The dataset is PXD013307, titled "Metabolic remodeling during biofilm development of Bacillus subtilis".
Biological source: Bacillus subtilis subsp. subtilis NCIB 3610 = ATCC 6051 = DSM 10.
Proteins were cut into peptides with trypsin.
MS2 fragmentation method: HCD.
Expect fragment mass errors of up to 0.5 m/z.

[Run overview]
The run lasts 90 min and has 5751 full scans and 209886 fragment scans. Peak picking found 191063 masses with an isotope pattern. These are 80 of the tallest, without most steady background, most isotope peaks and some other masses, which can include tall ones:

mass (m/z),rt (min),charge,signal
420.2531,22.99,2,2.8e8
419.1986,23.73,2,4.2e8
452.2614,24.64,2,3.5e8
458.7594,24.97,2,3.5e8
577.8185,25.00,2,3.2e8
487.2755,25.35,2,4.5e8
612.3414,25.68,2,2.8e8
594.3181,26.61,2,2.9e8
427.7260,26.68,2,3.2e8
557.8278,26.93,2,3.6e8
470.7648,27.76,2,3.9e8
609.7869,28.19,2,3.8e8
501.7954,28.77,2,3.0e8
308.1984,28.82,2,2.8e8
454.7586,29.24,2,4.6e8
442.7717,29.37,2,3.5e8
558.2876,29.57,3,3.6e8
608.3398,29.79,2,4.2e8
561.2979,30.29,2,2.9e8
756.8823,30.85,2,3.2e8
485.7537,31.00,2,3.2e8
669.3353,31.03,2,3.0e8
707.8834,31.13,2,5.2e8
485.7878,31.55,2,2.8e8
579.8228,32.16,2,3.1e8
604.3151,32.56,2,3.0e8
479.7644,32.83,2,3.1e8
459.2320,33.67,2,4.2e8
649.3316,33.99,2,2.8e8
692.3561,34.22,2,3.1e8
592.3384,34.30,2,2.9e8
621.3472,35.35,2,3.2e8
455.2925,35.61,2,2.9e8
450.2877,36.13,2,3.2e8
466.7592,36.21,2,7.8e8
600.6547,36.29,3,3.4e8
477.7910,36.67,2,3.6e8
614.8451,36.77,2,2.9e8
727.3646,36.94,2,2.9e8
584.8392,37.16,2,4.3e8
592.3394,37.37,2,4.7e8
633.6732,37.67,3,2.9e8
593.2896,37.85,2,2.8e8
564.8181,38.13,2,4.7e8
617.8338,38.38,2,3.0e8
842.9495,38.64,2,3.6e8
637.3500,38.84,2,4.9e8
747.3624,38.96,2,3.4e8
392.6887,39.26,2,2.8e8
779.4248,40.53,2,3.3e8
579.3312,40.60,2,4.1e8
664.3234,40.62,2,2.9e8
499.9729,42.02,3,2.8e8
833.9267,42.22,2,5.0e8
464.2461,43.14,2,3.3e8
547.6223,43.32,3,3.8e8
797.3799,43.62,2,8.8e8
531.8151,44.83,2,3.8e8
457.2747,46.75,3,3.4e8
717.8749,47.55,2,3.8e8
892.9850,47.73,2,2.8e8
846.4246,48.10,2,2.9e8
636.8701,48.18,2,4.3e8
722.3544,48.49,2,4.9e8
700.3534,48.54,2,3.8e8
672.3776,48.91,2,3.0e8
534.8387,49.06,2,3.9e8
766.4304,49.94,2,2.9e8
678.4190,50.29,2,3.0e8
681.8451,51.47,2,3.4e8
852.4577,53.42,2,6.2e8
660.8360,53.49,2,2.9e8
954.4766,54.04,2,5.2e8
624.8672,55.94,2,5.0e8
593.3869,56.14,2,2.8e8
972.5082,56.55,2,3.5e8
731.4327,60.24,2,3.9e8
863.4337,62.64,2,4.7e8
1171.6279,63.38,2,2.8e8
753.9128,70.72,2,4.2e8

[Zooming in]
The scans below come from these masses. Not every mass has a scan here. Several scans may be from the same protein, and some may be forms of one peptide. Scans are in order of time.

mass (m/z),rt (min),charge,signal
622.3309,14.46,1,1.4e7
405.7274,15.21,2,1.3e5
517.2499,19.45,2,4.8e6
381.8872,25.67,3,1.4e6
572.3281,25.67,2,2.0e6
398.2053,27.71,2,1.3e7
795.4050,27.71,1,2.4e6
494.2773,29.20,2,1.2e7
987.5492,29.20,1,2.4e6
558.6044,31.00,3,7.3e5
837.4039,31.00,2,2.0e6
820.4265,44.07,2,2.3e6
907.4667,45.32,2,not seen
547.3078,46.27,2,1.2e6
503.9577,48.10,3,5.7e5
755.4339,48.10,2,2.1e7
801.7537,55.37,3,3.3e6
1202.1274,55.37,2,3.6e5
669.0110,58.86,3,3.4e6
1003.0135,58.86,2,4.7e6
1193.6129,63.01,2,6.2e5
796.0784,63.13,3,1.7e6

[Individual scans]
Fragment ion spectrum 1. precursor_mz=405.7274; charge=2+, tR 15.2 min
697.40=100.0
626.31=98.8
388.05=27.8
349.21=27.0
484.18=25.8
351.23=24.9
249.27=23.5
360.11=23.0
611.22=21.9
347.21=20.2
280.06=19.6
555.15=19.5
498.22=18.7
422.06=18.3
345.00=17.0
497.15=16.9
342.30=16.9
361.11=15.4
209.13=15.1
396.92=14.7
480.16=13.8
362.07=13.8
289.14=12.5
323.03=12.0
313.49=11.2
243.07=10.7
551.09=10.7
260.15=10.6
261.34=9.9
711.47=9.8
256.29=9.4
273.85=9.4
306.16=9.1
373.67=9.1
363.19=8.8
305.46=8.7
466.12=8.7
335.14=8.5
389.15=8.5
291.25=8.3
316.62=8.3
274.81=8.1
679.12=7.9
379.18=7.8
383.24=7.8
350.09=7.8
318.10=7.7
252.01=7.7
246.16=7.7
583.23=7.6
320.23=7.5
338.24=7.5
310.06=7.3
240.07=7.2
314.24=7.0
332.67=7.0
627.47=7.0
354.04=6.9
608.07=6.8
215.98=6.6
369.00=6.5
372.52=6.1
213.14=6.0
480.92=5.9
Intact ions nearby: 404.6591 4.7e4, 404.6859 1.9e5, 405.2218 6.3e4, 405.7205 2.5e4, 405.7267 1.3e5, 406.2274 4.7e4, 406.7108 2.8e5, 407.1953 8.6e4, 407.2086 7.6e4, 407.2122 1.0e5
Rank 1: LAAAHAEK
Match confidence: 90%
Could also be: none close
From: Uncharacterized oxidoreductase YfjR (yfjR, O34969)
Labelled peaks:
mz,ion
256.29,b_3
347.21,y_3
349.21,y_7 2+
396.92,prec-H2O 2+
484.18,y_4
555.15,y_5
626.31,y_6
627.47,y_6 iso1
697.40,y_7

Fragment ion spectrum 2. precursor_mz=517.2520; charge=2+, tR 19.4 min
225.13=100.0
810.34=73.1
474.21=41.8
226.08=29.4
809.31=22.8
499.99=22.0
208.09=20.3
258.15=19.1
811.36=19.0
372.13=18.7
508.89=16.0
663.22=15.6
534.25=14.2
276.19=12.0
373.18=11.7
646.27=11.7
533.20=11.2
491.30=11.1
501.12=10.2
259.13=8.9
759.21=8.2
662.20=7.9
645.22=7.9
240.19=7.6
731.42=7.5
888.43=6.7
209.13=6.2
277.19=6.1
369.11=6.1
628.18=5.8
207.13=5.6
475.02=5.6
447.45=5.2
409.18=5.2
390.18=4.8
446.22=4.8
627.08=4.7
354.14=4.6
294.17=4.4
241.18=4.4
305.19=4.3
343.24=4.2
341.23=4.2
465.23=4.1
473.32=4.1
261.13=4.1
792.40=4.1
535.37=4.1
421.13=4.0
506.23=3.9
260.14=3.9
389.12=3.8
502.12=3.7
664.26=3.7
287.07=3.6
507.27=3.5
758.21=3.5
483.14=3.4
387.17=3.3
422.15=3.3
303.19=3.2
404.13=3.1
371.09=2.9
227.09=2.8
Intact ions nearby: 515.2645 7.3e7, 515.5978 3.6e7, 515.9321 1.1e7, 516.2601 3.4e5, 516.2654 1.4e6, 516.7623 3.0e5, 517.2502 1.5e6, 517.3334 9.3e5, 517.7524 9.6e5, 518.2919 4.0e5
Rank 1: SHFESGIEK
Match confidence: 99%
Could also be: none close
From: Uncharacterized oxidoreductase YfjR (yfjR, O34969)
Labelled peaks:
mz,ion
225.13,b_2
258.15,y_2-H2O or y_5-H2O 2+
276.19,y_2
354.14,b_3-H2O
372.13,b_3
389.12,y_3
446.22,y_4
474.21,y_8 2+
483.14,b_4-H2O
533.20,y_5
662.20,y_6
758.21,b_7
792.40,y_7-NH3
809.31,y_7

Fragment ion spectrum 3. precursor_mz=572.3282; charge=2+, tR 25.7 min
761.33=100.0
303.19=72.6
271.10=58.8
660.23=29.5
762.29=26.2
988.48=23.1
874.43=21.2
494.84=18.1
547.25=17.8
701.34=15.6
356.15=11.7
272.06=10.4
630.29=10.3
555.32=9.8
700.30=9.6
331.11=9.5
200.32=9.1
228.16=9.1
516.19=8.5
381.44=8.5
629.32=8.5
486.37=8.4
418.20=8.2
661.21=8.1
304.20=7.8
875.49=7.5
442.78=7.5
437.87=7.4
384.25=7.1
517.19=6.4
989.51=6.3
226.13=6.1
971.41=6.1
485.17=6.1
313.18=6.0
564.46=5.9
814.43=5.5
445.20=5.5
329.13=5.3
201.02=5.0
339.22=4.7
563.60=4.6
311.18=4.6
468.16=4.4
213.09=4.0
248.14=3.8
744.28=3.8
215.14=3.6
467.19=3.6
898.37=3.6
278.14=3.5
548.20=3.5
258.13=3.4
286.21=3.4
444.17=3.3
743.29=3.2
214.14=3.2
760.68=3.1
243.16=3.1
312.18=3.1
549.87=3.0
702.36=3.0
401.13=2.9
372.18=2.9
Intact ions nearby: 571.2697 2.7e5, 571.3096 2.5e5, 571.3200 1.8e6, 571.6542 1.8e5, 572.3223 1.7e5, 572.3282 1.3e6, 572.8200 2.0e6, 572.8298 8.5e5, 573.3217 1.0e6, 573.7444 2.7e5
Rank 1: DTNLALAAAKR
Match confidence: 90%
Could also be: none close
From: Uncharacterized oxidoreductase YfjR (yfjR, O34969)
Labelled peaks:
mz,ion
286.21,y_2-NH3
303.19,y_2
313.18,b_3-H2O
331.11,b_3
356.15,y_3-H2O
444.17,b_4
445.20,y_4
516.19,y_5
629.32,y_6
700.30,y_7

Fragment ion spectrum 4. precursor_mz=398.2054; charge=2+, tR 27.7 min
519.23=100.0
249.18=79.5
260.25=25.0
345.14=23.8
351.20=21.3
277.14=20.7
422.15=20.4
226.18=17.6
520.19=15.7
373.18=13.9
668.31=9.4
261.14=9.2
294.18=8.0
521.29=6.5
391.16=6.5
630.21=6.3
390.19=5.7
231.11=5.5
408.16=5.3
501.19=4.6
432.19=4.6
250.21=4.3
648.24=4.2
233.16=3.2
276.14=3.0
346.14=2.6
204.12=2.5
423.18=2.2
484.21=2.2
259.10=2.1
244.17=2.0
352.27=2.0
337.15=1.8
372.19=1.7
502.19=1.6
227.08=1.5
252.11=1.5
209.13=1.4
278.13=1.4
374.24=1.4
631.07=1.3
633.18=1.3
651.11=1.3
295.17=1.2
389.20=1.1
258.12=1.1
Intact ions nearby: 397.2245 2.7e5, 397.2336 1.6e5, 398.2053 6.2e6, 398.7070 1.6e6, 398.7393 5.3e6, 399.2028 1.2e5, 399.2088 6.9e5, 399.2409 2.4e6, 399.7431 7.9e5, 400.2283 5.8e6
Rank 1: FEPAGFK
Match confidence: 99%
Could also be: none close
From: Uncharacterized oxidoreductase YfjR (yfjR, O34969)
Labelled peaks:
mz,ion
249.18,a_2
259.10,b_2-H2O
260.25,y_5 2+
276.14,y_2-H2O
277.14,b_2
294.18,y_2
351.20,y_3
352.27,y_3 iso1
422.15,y_4
423.18,y_4 iso1
484.21,b_5-H2O
519.23,y_5
520.19,y_5 iso1
630.21,y_6-H2O
631.07,y_6-H2O iso1
648.24,y_6

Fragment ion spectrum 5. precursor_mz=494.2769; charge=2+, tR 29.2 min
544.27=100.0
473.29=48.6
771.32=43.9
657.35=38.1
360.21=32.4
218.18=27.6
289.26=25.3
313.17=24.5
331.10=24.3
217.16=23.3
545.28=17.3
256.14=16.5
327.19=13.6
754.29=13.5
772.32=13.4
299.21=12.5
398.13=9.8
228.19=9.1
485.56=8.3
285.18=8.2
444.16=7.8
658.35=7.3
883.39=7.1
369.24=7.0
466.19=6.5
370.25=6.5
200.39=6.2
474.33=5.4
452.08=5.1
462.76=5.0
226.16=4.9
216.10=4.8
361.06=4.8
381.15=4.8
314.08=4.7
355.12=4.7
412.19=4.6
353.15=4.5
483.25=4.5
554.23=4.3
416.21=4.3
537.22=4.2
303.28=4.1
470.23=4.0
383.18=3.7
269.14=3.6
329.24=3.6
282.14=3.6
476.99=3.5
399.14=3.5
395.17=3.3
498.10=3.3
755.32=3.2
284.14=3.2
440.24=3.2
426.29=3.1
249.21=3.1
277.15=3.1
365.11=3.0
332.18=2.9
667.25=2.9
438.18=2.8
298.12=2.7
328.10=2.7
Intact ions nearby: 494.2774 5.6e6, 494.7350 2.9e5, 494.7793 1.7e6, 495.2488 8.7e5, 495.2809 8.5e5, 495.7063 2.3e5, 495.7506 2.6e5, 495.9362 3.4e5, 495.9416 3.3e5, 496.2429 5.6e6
Relative to scan 3, this peptide measures about 156.10 Da lighter. The peaks in common include that scan's b_3 and b_4. Shifted by that mass: scan 3's y_4 to 289.26 (y_3 here), y_5 to 360.21 (y_4 here), y_6 to 473.29 (y_5 here), y_7 to 544.27 (y_6 here).
Rank 1: DTNLALAAAK
Match confidence: 99%
Could also be: none close
From: Uncharacterized oxidoreductase YfjR (yfjR, O34969)
Labelled peaks:
mz,ion
217.16,b_2
218.18,y_2
289.26,y_3
313.17,b_3-H2O
331.10,b_3
360.21,y_4
361.06,y_4 iso1
416.21,a_4
426.29,b_4-H2O
444.16,b_4
473.29,y_5
474.33,y_5 iso1
485.56,prec-H2O 2+
498.10,b_5-NH3
544.27,y_6
545.28,y_6 iso1
657.35,y_7
658.35,y_7 iso1
754.29,y_8-NH3
755.32,y_8-NH3 iso1
771.32,y_8
772.32,y_8 iso1

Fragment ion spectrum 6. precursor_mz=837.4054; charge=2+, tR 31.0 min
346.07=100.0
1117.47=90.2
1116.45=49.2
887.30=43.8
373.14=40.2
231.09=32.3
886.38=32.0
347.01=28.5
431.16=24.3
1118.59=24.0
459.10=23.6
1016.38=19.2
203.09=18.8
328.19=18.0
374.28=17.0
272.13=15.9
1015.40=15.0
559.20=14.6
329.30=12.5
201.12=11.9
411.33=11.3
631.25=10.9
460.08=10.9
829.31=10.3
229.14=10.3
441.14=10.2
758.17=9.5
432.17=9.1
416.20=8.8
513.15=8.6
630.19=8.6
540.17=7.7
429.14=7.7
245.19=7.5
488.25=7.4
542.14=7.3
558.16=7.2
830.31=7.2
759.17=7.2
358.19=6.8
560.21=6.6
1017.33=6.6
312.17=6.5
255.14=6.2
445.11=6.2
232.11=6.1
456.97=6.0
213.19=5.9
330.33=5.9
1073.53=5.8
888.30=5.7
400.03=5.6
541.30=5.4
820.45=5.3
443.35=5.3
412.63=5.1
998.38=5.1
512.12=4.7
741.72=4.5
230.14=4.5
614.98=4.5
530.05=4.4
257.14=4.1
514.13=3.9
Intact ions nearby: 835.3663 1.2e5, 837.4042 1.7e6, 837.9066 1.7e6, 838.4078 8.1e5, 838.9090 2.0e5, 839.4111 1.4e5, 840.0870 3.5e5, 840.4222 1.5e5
Rank 1: TEDLVTEGAQAADTPR
Match confidence: 99%
Could also be: none close
From: Uncharacterized oxidoreductase YfjR (yfjR, O34969)
Labelled peaks:
mz,ion
203.09,a_2
231.09,b_2
255.14,y_2-NH3
272.13,y_2
328.19,b_3-H2O
346.07,b_3
373.14,y_3
431.16,a_4
441.14,b_4-H2O
459.10,b_4
488.25,y_4
540.17,b_5-H2O
542.14,y_5-NH3
558.16,b_5
559.20,y_5
560.21,y_5 iso1
630.19,y_6
631.25,a_6
758.17,y_7
829.31,y_8
886.38,y_9
998.38,y_10-NH3
1015.40,y_10
1016.38,a_10
1116.45,y_11

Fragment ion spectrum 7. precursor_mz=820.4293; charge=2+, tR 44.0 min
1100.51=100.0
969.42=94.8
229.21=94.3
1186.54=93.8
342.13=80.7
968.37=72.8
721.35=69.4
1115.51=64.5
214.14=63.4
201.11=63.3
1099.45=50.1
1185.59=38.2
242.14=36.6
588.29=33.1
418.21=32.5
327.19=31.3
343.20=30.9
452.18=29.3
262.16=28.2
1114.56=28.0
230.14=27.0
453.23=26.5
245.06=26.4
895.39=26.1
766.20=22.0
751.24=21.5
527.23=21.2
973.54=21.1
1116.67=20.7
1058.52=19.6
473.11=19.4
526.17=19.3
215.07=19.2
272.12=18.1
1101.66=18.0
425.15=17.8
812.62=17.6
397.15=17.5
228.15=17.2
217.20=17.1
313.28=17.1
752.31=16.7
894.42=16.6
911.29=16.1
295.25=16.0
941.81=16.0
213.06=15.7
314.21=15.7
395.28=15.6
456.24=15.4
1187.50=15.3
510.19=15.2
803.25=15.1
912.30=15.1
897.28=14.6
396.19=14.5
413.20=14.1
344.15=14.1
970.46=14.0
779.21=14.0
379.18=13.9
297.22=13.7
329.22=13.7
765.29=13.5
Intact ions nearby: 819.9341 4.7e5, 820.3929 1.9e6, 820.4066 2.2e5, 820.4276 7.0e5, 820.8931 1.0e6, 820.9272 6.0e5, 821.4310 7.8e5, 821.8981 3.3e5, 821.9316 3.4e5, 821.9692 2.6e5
Rank 1: NVLQAGYELTVYNR
Match confidence: 90%
Could also be: none close
From: Uncharacterized oxidoreductase YfjR (yfjR, O34969)
Labelled peaks:
mz,ion
214.14,b_2
272.12,y_2-NH3
327.19,b_3
452.18,y_3
526.17,b_5
765.29,y_6
894.42,y_7
1114.56,y_9
1185.59,y_10

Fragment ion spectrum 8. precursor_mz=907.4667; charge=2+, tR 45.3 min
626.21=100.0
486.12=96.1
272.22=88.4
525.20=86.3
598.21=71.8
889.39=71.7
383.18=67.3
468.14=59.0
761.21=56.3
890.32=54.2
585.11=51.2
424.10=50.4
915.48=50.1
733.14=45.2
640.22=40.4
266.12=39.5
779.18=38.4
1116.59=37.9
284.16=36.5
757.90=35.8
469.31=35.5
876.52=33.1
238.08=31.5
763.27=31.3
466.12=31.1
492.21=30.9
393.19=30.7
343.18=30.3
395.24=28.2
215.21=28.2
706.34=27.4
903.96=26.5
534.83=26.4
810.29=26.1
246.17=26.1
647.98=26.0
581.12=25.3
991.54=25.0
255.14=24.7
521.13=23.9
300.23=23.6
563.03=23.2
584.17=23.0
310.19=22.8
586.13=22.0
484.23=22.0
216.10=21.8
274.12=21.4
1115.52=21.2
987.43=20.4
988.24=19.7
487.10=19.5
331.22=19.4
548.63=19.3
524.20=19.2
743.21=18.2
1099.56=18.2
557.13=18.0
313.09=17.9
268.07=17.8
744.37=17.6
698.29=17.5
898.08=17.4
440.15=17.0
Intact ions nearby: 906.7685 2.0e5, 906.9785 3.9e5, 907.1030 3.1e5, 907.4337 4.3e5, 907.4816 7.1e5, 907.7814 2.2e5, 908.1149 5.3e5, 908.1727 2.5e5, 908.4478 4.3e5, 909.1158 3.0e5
Rank 1: WITGDSYDLHPLLQR
Match confidence: 80%
Could also be: WITGDSYDLHPILQR (prob. 10%)
From: Carboxylesterase YbfK (ybfK, O31452)
Labelled peaks (top candidate):
mz,ion
272.22,a_2
300.23,b_2
440.15,b_4-H2O
626.21,y_5
757.90,y_13 2+
763.27,y_6
876.52,y_7
991.54,y_8

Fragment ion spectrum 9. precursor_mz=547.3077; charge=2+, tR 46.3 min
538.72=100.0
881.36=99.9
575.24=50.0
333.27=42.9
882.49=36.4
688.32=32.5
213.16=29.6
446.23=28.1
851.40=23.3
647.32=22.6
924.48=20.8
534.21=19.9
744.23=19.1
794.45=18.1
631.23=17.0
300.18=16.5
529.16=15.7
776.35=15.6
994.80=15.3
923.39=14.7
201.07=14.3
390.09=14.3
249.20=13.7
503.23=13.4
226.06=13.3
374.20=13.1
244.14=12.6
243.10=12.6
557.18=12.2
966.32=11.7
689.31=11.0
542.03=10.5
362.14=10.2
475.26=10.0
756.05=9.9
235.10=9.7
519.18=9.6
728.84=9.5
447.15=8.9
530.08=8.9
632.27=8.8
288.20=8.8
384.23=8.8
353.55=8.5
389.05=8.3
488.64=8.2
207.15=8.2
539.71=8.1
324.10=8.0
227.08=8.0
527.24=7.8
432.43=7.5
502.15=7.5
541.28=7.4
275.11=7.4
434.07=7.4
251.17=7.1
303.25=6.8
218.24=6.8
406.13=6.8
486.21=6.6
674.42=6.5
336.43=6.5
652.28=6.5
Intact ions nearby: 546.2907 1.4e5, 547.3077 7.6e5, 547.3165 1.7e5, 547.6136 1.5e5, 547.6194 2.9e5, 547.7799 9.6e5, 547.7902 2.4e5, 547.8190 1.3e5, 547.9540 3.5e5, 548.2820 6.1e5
Rank 1: VLSFLC[+57.0215]GGIK
Match confidence: 99%
Could also be: none close
From: Carboxylesterase YbfK (ybfK, O31452)
Labelled peaks:
mz,ion
213.16,b_2
300.18,b_3
374.20,y_4
534.21,y_5
538.72,prec-H2O 2+
647.32,y_6
794.45,y_7
881.36,y_8
882.49,y_8 iso1

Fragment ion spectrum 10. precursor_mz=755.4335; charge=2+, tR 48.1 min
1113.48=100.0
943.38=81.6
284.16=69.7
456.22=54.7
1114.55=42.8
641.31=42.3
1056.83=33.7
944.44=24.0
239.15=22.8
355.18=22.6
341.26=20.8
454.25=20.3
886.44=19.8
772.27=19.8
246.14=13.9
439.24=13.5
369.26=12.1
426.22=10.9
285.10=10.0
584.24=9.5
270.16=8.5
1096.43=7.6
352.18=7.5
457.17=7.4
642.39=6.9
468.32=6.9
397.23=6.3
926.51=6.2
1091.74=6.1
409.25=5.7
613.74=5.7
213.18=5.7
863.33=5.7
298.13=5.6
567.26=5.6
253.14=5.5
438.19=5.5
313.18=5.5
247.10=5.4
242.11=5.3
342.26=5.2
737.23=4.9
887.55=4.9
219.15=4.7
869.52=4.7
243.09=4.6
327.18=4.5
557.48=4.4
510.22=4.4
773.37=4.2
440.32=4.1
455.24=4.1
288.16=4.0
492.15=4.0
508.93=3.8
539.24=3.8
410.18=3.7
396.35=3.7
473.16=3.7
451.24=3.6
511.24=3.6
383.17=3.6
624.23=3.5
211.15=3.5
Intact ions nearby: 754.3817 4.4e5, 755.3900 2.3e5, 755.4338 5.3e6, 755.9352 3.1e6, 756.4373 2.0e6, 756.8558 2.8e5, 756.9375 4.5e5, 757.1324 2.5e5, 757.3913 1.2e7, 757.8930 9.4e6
Rank 1: IAVIGLGNMGQPIAR
Match confidence: 99%
Could also be: none close
From: Uncharacterized oxidoreductase YfjR (yfjR, O34969)
Labelled peaks:
mz,ion
246.14,y_2
284.16,b_3
341.26,y_3-H2O
369.26,a_4
397.23,b_4
426.22,a_5
438.19,y_4-H2O
439.24,y_4-NH3
440.32,y_4-NH3 iso1
454.25,b_5
455.24,b_5 iso1
456.22,y_4
457.17,y_4 iso1
539.24,a_6
584.24,y_5
613.74,y_12 2+
641.31,y_6
642.39,y_6 iso1
772.27,y_7
773.37,y_7 iso1
869.52,b_9
886.44,y_8
887.55,y_8 iso1
926.51,b_10
943.38,y_9
944.44,y_9 iso1
1096.43,y_11-NH3
1113.48,y_11
1114.55,y_11 iso1

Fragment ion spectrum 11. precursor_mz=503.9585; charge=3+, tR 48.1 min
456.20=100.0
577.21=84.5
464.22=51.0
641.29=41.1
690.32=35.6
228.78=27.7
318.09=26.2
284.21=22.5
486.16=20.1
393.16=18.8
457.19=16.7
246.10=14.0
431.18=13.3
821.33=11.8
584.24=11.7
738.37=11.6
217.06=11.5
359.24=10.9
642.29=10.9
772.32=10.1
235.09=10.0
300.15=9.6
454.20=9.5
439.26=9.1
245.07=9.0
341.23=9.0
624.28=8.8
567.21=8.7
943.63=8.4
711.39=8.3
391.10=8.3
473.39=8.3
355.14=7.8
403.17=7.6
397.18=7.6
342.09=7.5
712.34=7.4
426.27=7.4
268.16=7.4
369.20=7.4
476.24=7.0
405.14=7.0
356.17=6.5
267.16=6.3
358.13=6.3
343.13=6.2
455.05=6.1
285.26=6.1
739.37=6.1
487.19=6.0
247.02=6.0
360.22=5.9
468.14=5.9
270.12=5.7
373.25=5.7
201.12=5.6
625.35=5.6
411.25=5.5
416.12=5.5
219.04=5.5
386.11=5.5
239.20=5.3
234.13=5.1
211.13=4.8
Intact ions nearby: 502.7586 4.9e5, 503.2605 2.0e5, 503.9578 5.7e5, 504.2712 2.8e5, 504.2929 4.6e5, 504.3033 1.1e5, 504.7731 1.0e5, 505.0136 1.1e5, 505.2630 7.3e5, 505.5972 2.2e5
The same neutral mass as scan 10, at another charge and at about the same time. Recurring here: scan 10's b_3, b_4, b_5, y_2, y_4, y_5, y_6 and y_7.
Rank 1: IAVIGLGNMGQPIAR
Match confidence: 99%
Could also be: none close
From: Uncharacterized oxidoreductase YfjR (yfjR, O34969)
Labelled peaks:
mz,ion
228.78,y_4 2+
246.10,y_2
284.21,b_3
341.23,y_3-H2O
359.24,y_3
397.18,b_4
439.26,y_4-NH3
454.20,b_5
456.20,y_4
457.19,y_4 iso1
464.22,b_10 2+
584.24,y_5
624.28,b_7 or y_6-NH3
641.29,y_6
642.29,y_6 iso1
738.37,b_8
739.37,b_8 iso1
772.32,y_7

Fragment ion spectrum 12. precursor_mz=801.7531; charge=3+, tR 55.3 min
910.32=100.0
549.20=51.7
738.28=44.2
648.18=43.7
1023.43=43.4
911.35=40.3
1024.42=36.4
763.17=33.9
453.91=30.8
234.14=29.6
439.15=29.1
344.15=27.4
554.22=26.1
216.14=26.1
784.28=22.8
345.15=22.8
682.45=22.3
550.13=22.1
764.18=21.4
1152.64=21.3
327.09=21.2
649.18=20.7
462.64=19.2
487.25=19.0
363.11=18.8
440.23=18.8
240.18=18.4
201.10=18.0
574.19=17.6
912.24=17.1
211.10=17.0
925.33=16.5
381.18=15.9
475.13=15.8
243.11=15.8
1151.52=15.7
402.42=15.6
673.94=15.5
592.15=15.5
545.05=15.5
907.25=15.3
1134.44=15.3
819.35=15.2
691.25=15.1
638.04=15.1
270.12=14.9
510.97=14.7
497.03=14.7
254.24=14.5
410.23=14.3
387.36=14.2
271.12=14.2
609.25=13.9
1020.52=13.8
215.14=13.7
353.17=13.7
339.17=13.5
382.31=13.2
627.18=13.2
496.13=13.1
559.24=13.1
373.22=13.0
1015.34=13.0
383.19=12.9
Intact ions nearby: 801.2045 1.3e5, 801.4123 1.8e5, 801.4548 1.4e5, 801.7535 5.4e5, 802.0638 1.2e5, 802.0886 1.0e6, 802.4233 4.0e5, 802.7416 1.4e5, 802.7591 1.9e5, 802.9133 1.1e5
Rank 1: QAAKPLLDSLSQQIFDVGEESK
Match confidence: 99%
Could also be: none close
From: Uncharacterized oxidoreductase YfjR (yfjR, O34969)
Labelled peaks:
mz,ion
234.14,y_2
243.11,a_3
363.11,y_3
381.18,b_4-H2O
475.13,y_4-NH3
496.13,b_5
549.20,y_5
550.13,y_5 iso1
609.25,b_6
648.18,y_6
649.18,y_6 iso1
738.28,b_14-H2O 2+
763.17,y_7
764.18,y_7 iso1
784.28,y_14 2+
910.32,y_8
911.35,y_8 iso1
1020.52,b_10-NH3
1023.43,y_9
1134.44,y_10-NH3
1151.52,y_10

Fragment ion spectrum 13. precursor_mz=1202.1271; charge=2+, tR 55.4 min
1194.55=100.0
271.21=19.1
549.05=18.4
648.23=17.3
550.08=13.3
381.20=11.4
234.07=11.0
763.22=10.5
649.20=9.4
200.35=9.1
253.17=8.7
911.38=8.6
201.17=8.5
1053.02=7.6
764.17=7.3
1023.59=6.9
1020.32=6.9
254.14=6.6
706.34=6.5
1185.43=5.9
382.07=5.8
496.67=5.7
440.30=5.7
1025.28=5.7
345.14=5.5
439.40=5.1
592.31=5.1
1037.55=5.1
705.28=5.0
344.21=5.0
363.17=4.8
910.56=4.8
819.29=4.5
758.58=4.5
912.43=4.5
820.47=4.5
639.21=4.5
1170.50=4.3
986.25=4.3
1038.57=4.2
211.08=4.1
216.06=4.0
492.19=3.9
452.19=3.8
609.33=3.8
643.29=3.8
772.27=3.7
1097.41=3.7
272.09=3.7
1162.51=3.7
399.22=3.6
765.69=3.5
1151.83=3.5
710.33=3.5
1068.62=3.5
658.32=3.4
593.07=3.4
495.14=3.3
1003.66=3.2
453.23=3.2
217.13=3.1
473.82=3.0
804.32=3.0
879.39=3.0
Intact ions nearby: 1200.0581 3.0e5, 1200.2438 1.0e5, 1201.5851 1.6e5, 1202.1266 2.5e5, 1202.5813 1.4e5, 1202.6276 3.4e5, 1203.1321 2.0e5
Same neutral mass as scan 12, at another charge and at about the same time. Recurring here: scan 12's b_6, y_2, y_3, y_5, y_6, y_7, y_8 and y_9.
Rank 1: QAAKPLLDSLSQQIFDVGEESK
Match confidence: 99%
Could also be: none close
From: Uncharacterized oxidoreductase YfjR (yfjR, O34969)
Labelled peaks:
mz,ion
200.35,b_2
216.06,y_2-H2O
234.07,y_2
253.17,b_3-H2O
271.21,b_3
345.14,y_3-H2O
363.17,y_3
381.20,b_4-H2O
399.22,b_4
492.19,y_4
549.05,y_5
592.31,b_6-NH3
609.33,b_6
648.23,y_6
649.20,y_6 iso1
705.28,b_7-NH3
763.22,y_7
910.56,y_8
1023.59,y_9
1037.55,b_10
1038.57,b_10 iso1

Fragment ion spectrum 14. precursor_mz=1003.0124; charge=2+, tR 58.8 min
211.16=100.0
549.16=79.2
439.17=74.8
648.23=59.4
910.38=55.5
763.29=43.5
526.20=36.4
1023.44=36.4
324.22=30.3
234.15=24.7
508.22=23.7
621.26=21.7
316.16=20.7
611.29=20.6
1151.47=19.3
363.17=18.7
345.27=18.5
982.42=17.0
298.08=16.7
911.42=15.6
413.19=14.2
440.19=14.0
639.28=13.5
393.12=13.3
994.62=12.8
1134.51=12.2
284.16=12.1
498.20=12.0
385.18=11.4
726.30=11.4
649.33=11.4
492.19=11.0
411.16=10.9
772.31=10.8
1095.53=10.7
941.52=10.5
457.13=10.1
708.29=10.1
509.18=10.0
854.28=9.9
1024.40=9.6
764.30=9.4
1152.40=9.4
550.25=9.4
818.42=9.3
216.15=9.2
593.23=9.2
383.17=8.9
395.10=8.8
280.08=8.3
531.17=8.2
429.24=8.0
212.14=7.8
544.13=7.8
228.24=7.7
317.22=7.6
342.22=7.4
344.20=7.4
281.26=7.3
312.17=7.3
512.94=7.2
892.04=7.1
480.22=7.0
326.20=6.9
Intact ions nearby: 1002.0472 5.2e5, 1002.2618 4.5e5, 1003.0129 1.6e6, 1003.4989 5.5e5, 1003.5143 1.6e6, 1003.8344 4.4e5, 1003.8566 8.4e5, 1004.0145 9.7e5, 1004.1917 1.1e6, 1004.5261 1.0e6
Against scan 12, this peptide measures about 398.23 Da lighter. Shared peaks include scan 12's y_2, y_3, y_5, y_6, y_7, y_8, y_9 and y_10. Shifted by that mass: scan 12's b_6 to 211.16 (b_2 here).
Rank 1: PLLDSLSQQIFDVGEESK
Match confidence: 99%
Could also be: none close
From: Uncharacterized oxidoreductase YfjR (yfjR, O34969)
Labelled peaks:
mz,ion
211.16,b_2
234.15,y_2
324.22,b_3
363.17,y_3
411.16,a_4
439.17,b_4
440.19,b_4 iso1
492.19,y_4
498.20,a_5
508.22,b_5-H2O
509.18,b_5-H2O iso1
526.20,b_5
531.17,y_5-H2O
549.16,y_5
550.25,y_5 iso1
611.29,a_6
621.26,b_6-H2O
639.28,b_6
648.23,y_6
649.33,y_6 iso1
708.29,b_7-H2O
726.30,b_7
763.29,y_7
764.30,y_7 iso1
854.28,b_8
910.38,y_8
911.42,y_8 iso1
982.42,b_9
1023.44,y_9
1024.40,y_9 iso1
1095.53,b_10
1134.51,y_10-NH3
1151.47,y_10
1152.40,y_10 iso1

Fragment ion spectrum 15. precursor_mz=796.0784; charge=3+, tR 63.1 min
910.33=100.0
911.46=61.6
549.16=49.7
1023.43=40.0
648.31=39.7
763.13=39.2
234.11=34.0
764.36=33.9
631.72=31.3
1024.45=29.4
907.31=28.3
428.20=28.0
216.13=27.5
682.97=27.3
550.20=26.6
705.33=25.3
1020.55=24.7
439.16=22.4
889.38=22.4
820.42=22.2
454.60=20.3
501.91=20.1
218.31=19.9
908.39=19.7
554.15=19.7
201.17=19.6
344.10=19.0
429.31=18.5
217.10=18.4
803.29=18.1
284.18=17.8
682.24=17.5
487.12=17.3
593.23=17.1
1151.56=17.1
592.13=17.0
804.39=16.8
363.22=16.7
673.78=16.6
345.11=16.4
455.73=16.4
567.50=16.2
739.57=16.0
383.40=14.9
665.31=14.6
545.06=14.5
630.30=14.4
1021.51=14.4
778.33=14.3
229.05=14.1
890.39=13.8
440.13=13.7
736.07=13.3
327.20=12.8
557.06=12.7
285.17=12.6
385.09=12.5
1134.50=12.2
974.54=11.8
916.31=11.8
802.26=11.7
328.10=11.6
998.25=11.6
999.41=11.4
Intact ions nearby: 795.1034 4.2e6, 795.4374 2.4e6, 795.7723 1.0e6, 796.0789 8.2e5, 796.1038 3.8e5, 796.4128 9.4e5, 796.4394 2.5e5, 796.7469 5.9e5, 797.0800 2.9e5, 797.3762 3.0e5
Relative to scan 12, this peptide measures about 17.02 Da lighter. The peaks in common include that scan's y_2, y_3, y_5, y_6, y_7, y_8, y_9 and y_10.
Rank 1: [-17.0265]-QAAKPLLDSLSQQIFDVGEESK
Match confidence: 99%
Could also be: none close
From: Uncharacterized oxidoreductase YfjR (yfjR, O34969)
Labelled peaks:
mz,ion
234.11,y_2
363.22,y_3
549.16,y_5
554.15,b_11 2+
648.31,y_6
682.24,b_13 2+
705.33,b_7
763.13,y_7
820.42,b_8
910.33,y_8
911.46,y_8 iso1
1020.55,b_10
1021.51,b_10 iso1
1023.43,y_9
1024.45,y_9 iso1
1134.50,y_10-NH3
1151.56,y_10

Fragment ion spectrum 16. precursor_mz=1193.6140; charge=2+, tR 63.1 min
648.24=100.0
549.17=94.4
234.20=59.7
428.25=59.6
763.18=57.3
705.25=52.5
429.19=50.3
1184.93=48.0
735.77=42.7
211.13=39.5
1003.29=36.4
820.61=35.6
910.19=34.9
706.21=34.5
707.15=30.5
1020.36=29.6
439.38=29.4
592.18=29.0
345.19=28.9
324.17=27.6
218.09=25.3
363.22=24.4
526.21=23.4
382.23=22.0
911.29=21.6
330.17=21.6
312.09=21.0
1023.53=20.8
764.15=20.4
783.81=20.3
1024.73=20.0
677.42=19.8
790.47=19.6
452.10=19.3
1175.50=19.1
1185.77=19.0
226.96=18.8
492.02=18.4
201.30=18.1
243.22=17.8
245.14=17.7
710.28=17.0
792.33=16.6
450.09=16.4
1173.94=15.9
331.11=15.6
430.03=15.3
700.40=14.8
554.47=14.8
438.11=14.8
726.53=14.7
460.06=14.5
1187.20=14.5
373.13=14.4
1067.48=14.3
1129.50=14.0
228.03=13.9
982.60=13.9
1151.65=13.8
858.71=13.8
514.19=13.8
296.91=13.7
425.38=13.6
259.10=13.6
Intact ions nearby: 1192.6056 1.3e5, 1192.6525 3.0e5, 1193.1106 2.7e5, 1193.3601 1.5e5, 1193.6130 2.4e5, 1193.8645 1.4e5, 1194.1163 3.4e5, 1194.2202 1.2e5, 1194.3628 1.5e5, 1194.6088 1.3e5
Same neutral mass as scan 15, at another charge and at about the same time. Recurring here: that scan's y_2, y_3, y_5, y_6, y_7, y_8, y_9 and y_10.
Rank 1: [-17.0265]-QAAKPLLDSLSQQIFDVGEESK
Match confidence: 99%
Could also be: none close
From: Uncharacterized oxidoreductase YfjR (yfjR, O34969)
Labelled peaks:
mz,ion
234.20,y_2
345.19,y_3-H2O
363.22,y_3
382.23,b_4
492.02,y_4
549.17,y_5
592.18,b_6
648.24,y_6
677.42,a_7
705.25,b_7
763.18,y_7
764.15,y_7 iso1
783.81,y_14 2+
792.33,a_8
820.61,b_8
910.19,y_8
911.29,y_8 iso1
1003.29,y_18 2+ or b_10-NH3
1020.36,b_10
1023.53,y_9
1151.65,y_10
1184.93,prec-H2O 2+

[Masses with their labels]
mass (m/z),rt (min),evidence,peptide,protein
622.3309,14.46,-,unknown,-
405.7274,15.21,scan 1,LAAAHAEK,yfjR
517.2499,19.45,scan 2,SHFESGIEK,yfjR
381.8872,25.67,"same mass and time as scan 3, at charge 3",DTNLALAAAKR,yfjR
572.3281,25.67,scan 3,DTNLALAAAKR,yfjR
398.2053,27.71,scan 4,FEPAGFK,yfjR
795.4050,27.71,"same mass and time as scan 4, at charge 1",FEPAGFK,yfjR
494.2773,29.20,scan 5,DTNLALAAAK,yfjR
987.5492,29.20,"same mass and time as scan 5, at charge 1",DTNLALAAAK,yfjR
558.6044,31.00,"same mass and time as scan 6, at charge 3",TEDLVTEGAQAADTPR,yfjR
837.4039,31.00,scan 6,TEDLVTEGAQAADTPR,yfjR
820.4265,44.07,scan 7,NVLQAGYELTVYNR,yfjR
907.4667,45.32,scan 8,WITGDSYDLHPLLQR (I or L uncertain),ybfK
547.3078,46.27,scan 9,VLSFLC[+57.0215]GGIK,ybfK
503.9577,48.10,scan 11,IAVIGLGNMGQPIAR,yfjR
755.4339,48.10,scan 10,IAVIGLGNMGQPIAR,yfjR
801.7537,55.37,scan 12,QAAKPLLDSLSQQIFDVGEESK,yfjR
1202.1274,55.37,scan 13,QAAKPLLDSLSQQIFDVGEESK,yfjR
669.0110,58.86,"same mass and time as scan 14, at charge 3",PLLDSLSQQIFDVGEESK,yfjR
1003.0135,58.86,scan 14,PLLDSLSQQIFDVGEESK,yfjR
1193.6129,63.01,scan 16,[-17.0265]-QAAKPLLDSLSQQIFDVGEESK,yfjR
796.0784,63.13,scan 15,[-17.0265]-QAAKPLLDSLSQQIFDVGEESK,yfjR

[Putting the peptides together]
- Scans 1, 2, 3, 4, 5, 6, 7, 10, 11, 12, 13, 14, 15 and 16: 10 peptides of Uncharacterized oxidoreductase YfjR (yfjR, O34969). These scans cover residues 3-31, 36-51, 104-111, 144-165, 227-233, 240-250 and 263-271 of its 286 residues.
- Scans 8 and 9: 2 peptides of Carboxylesterase YbfK (ybfK, O31452). These scans cover residues 184-198 and 287-296 of its 296 residues.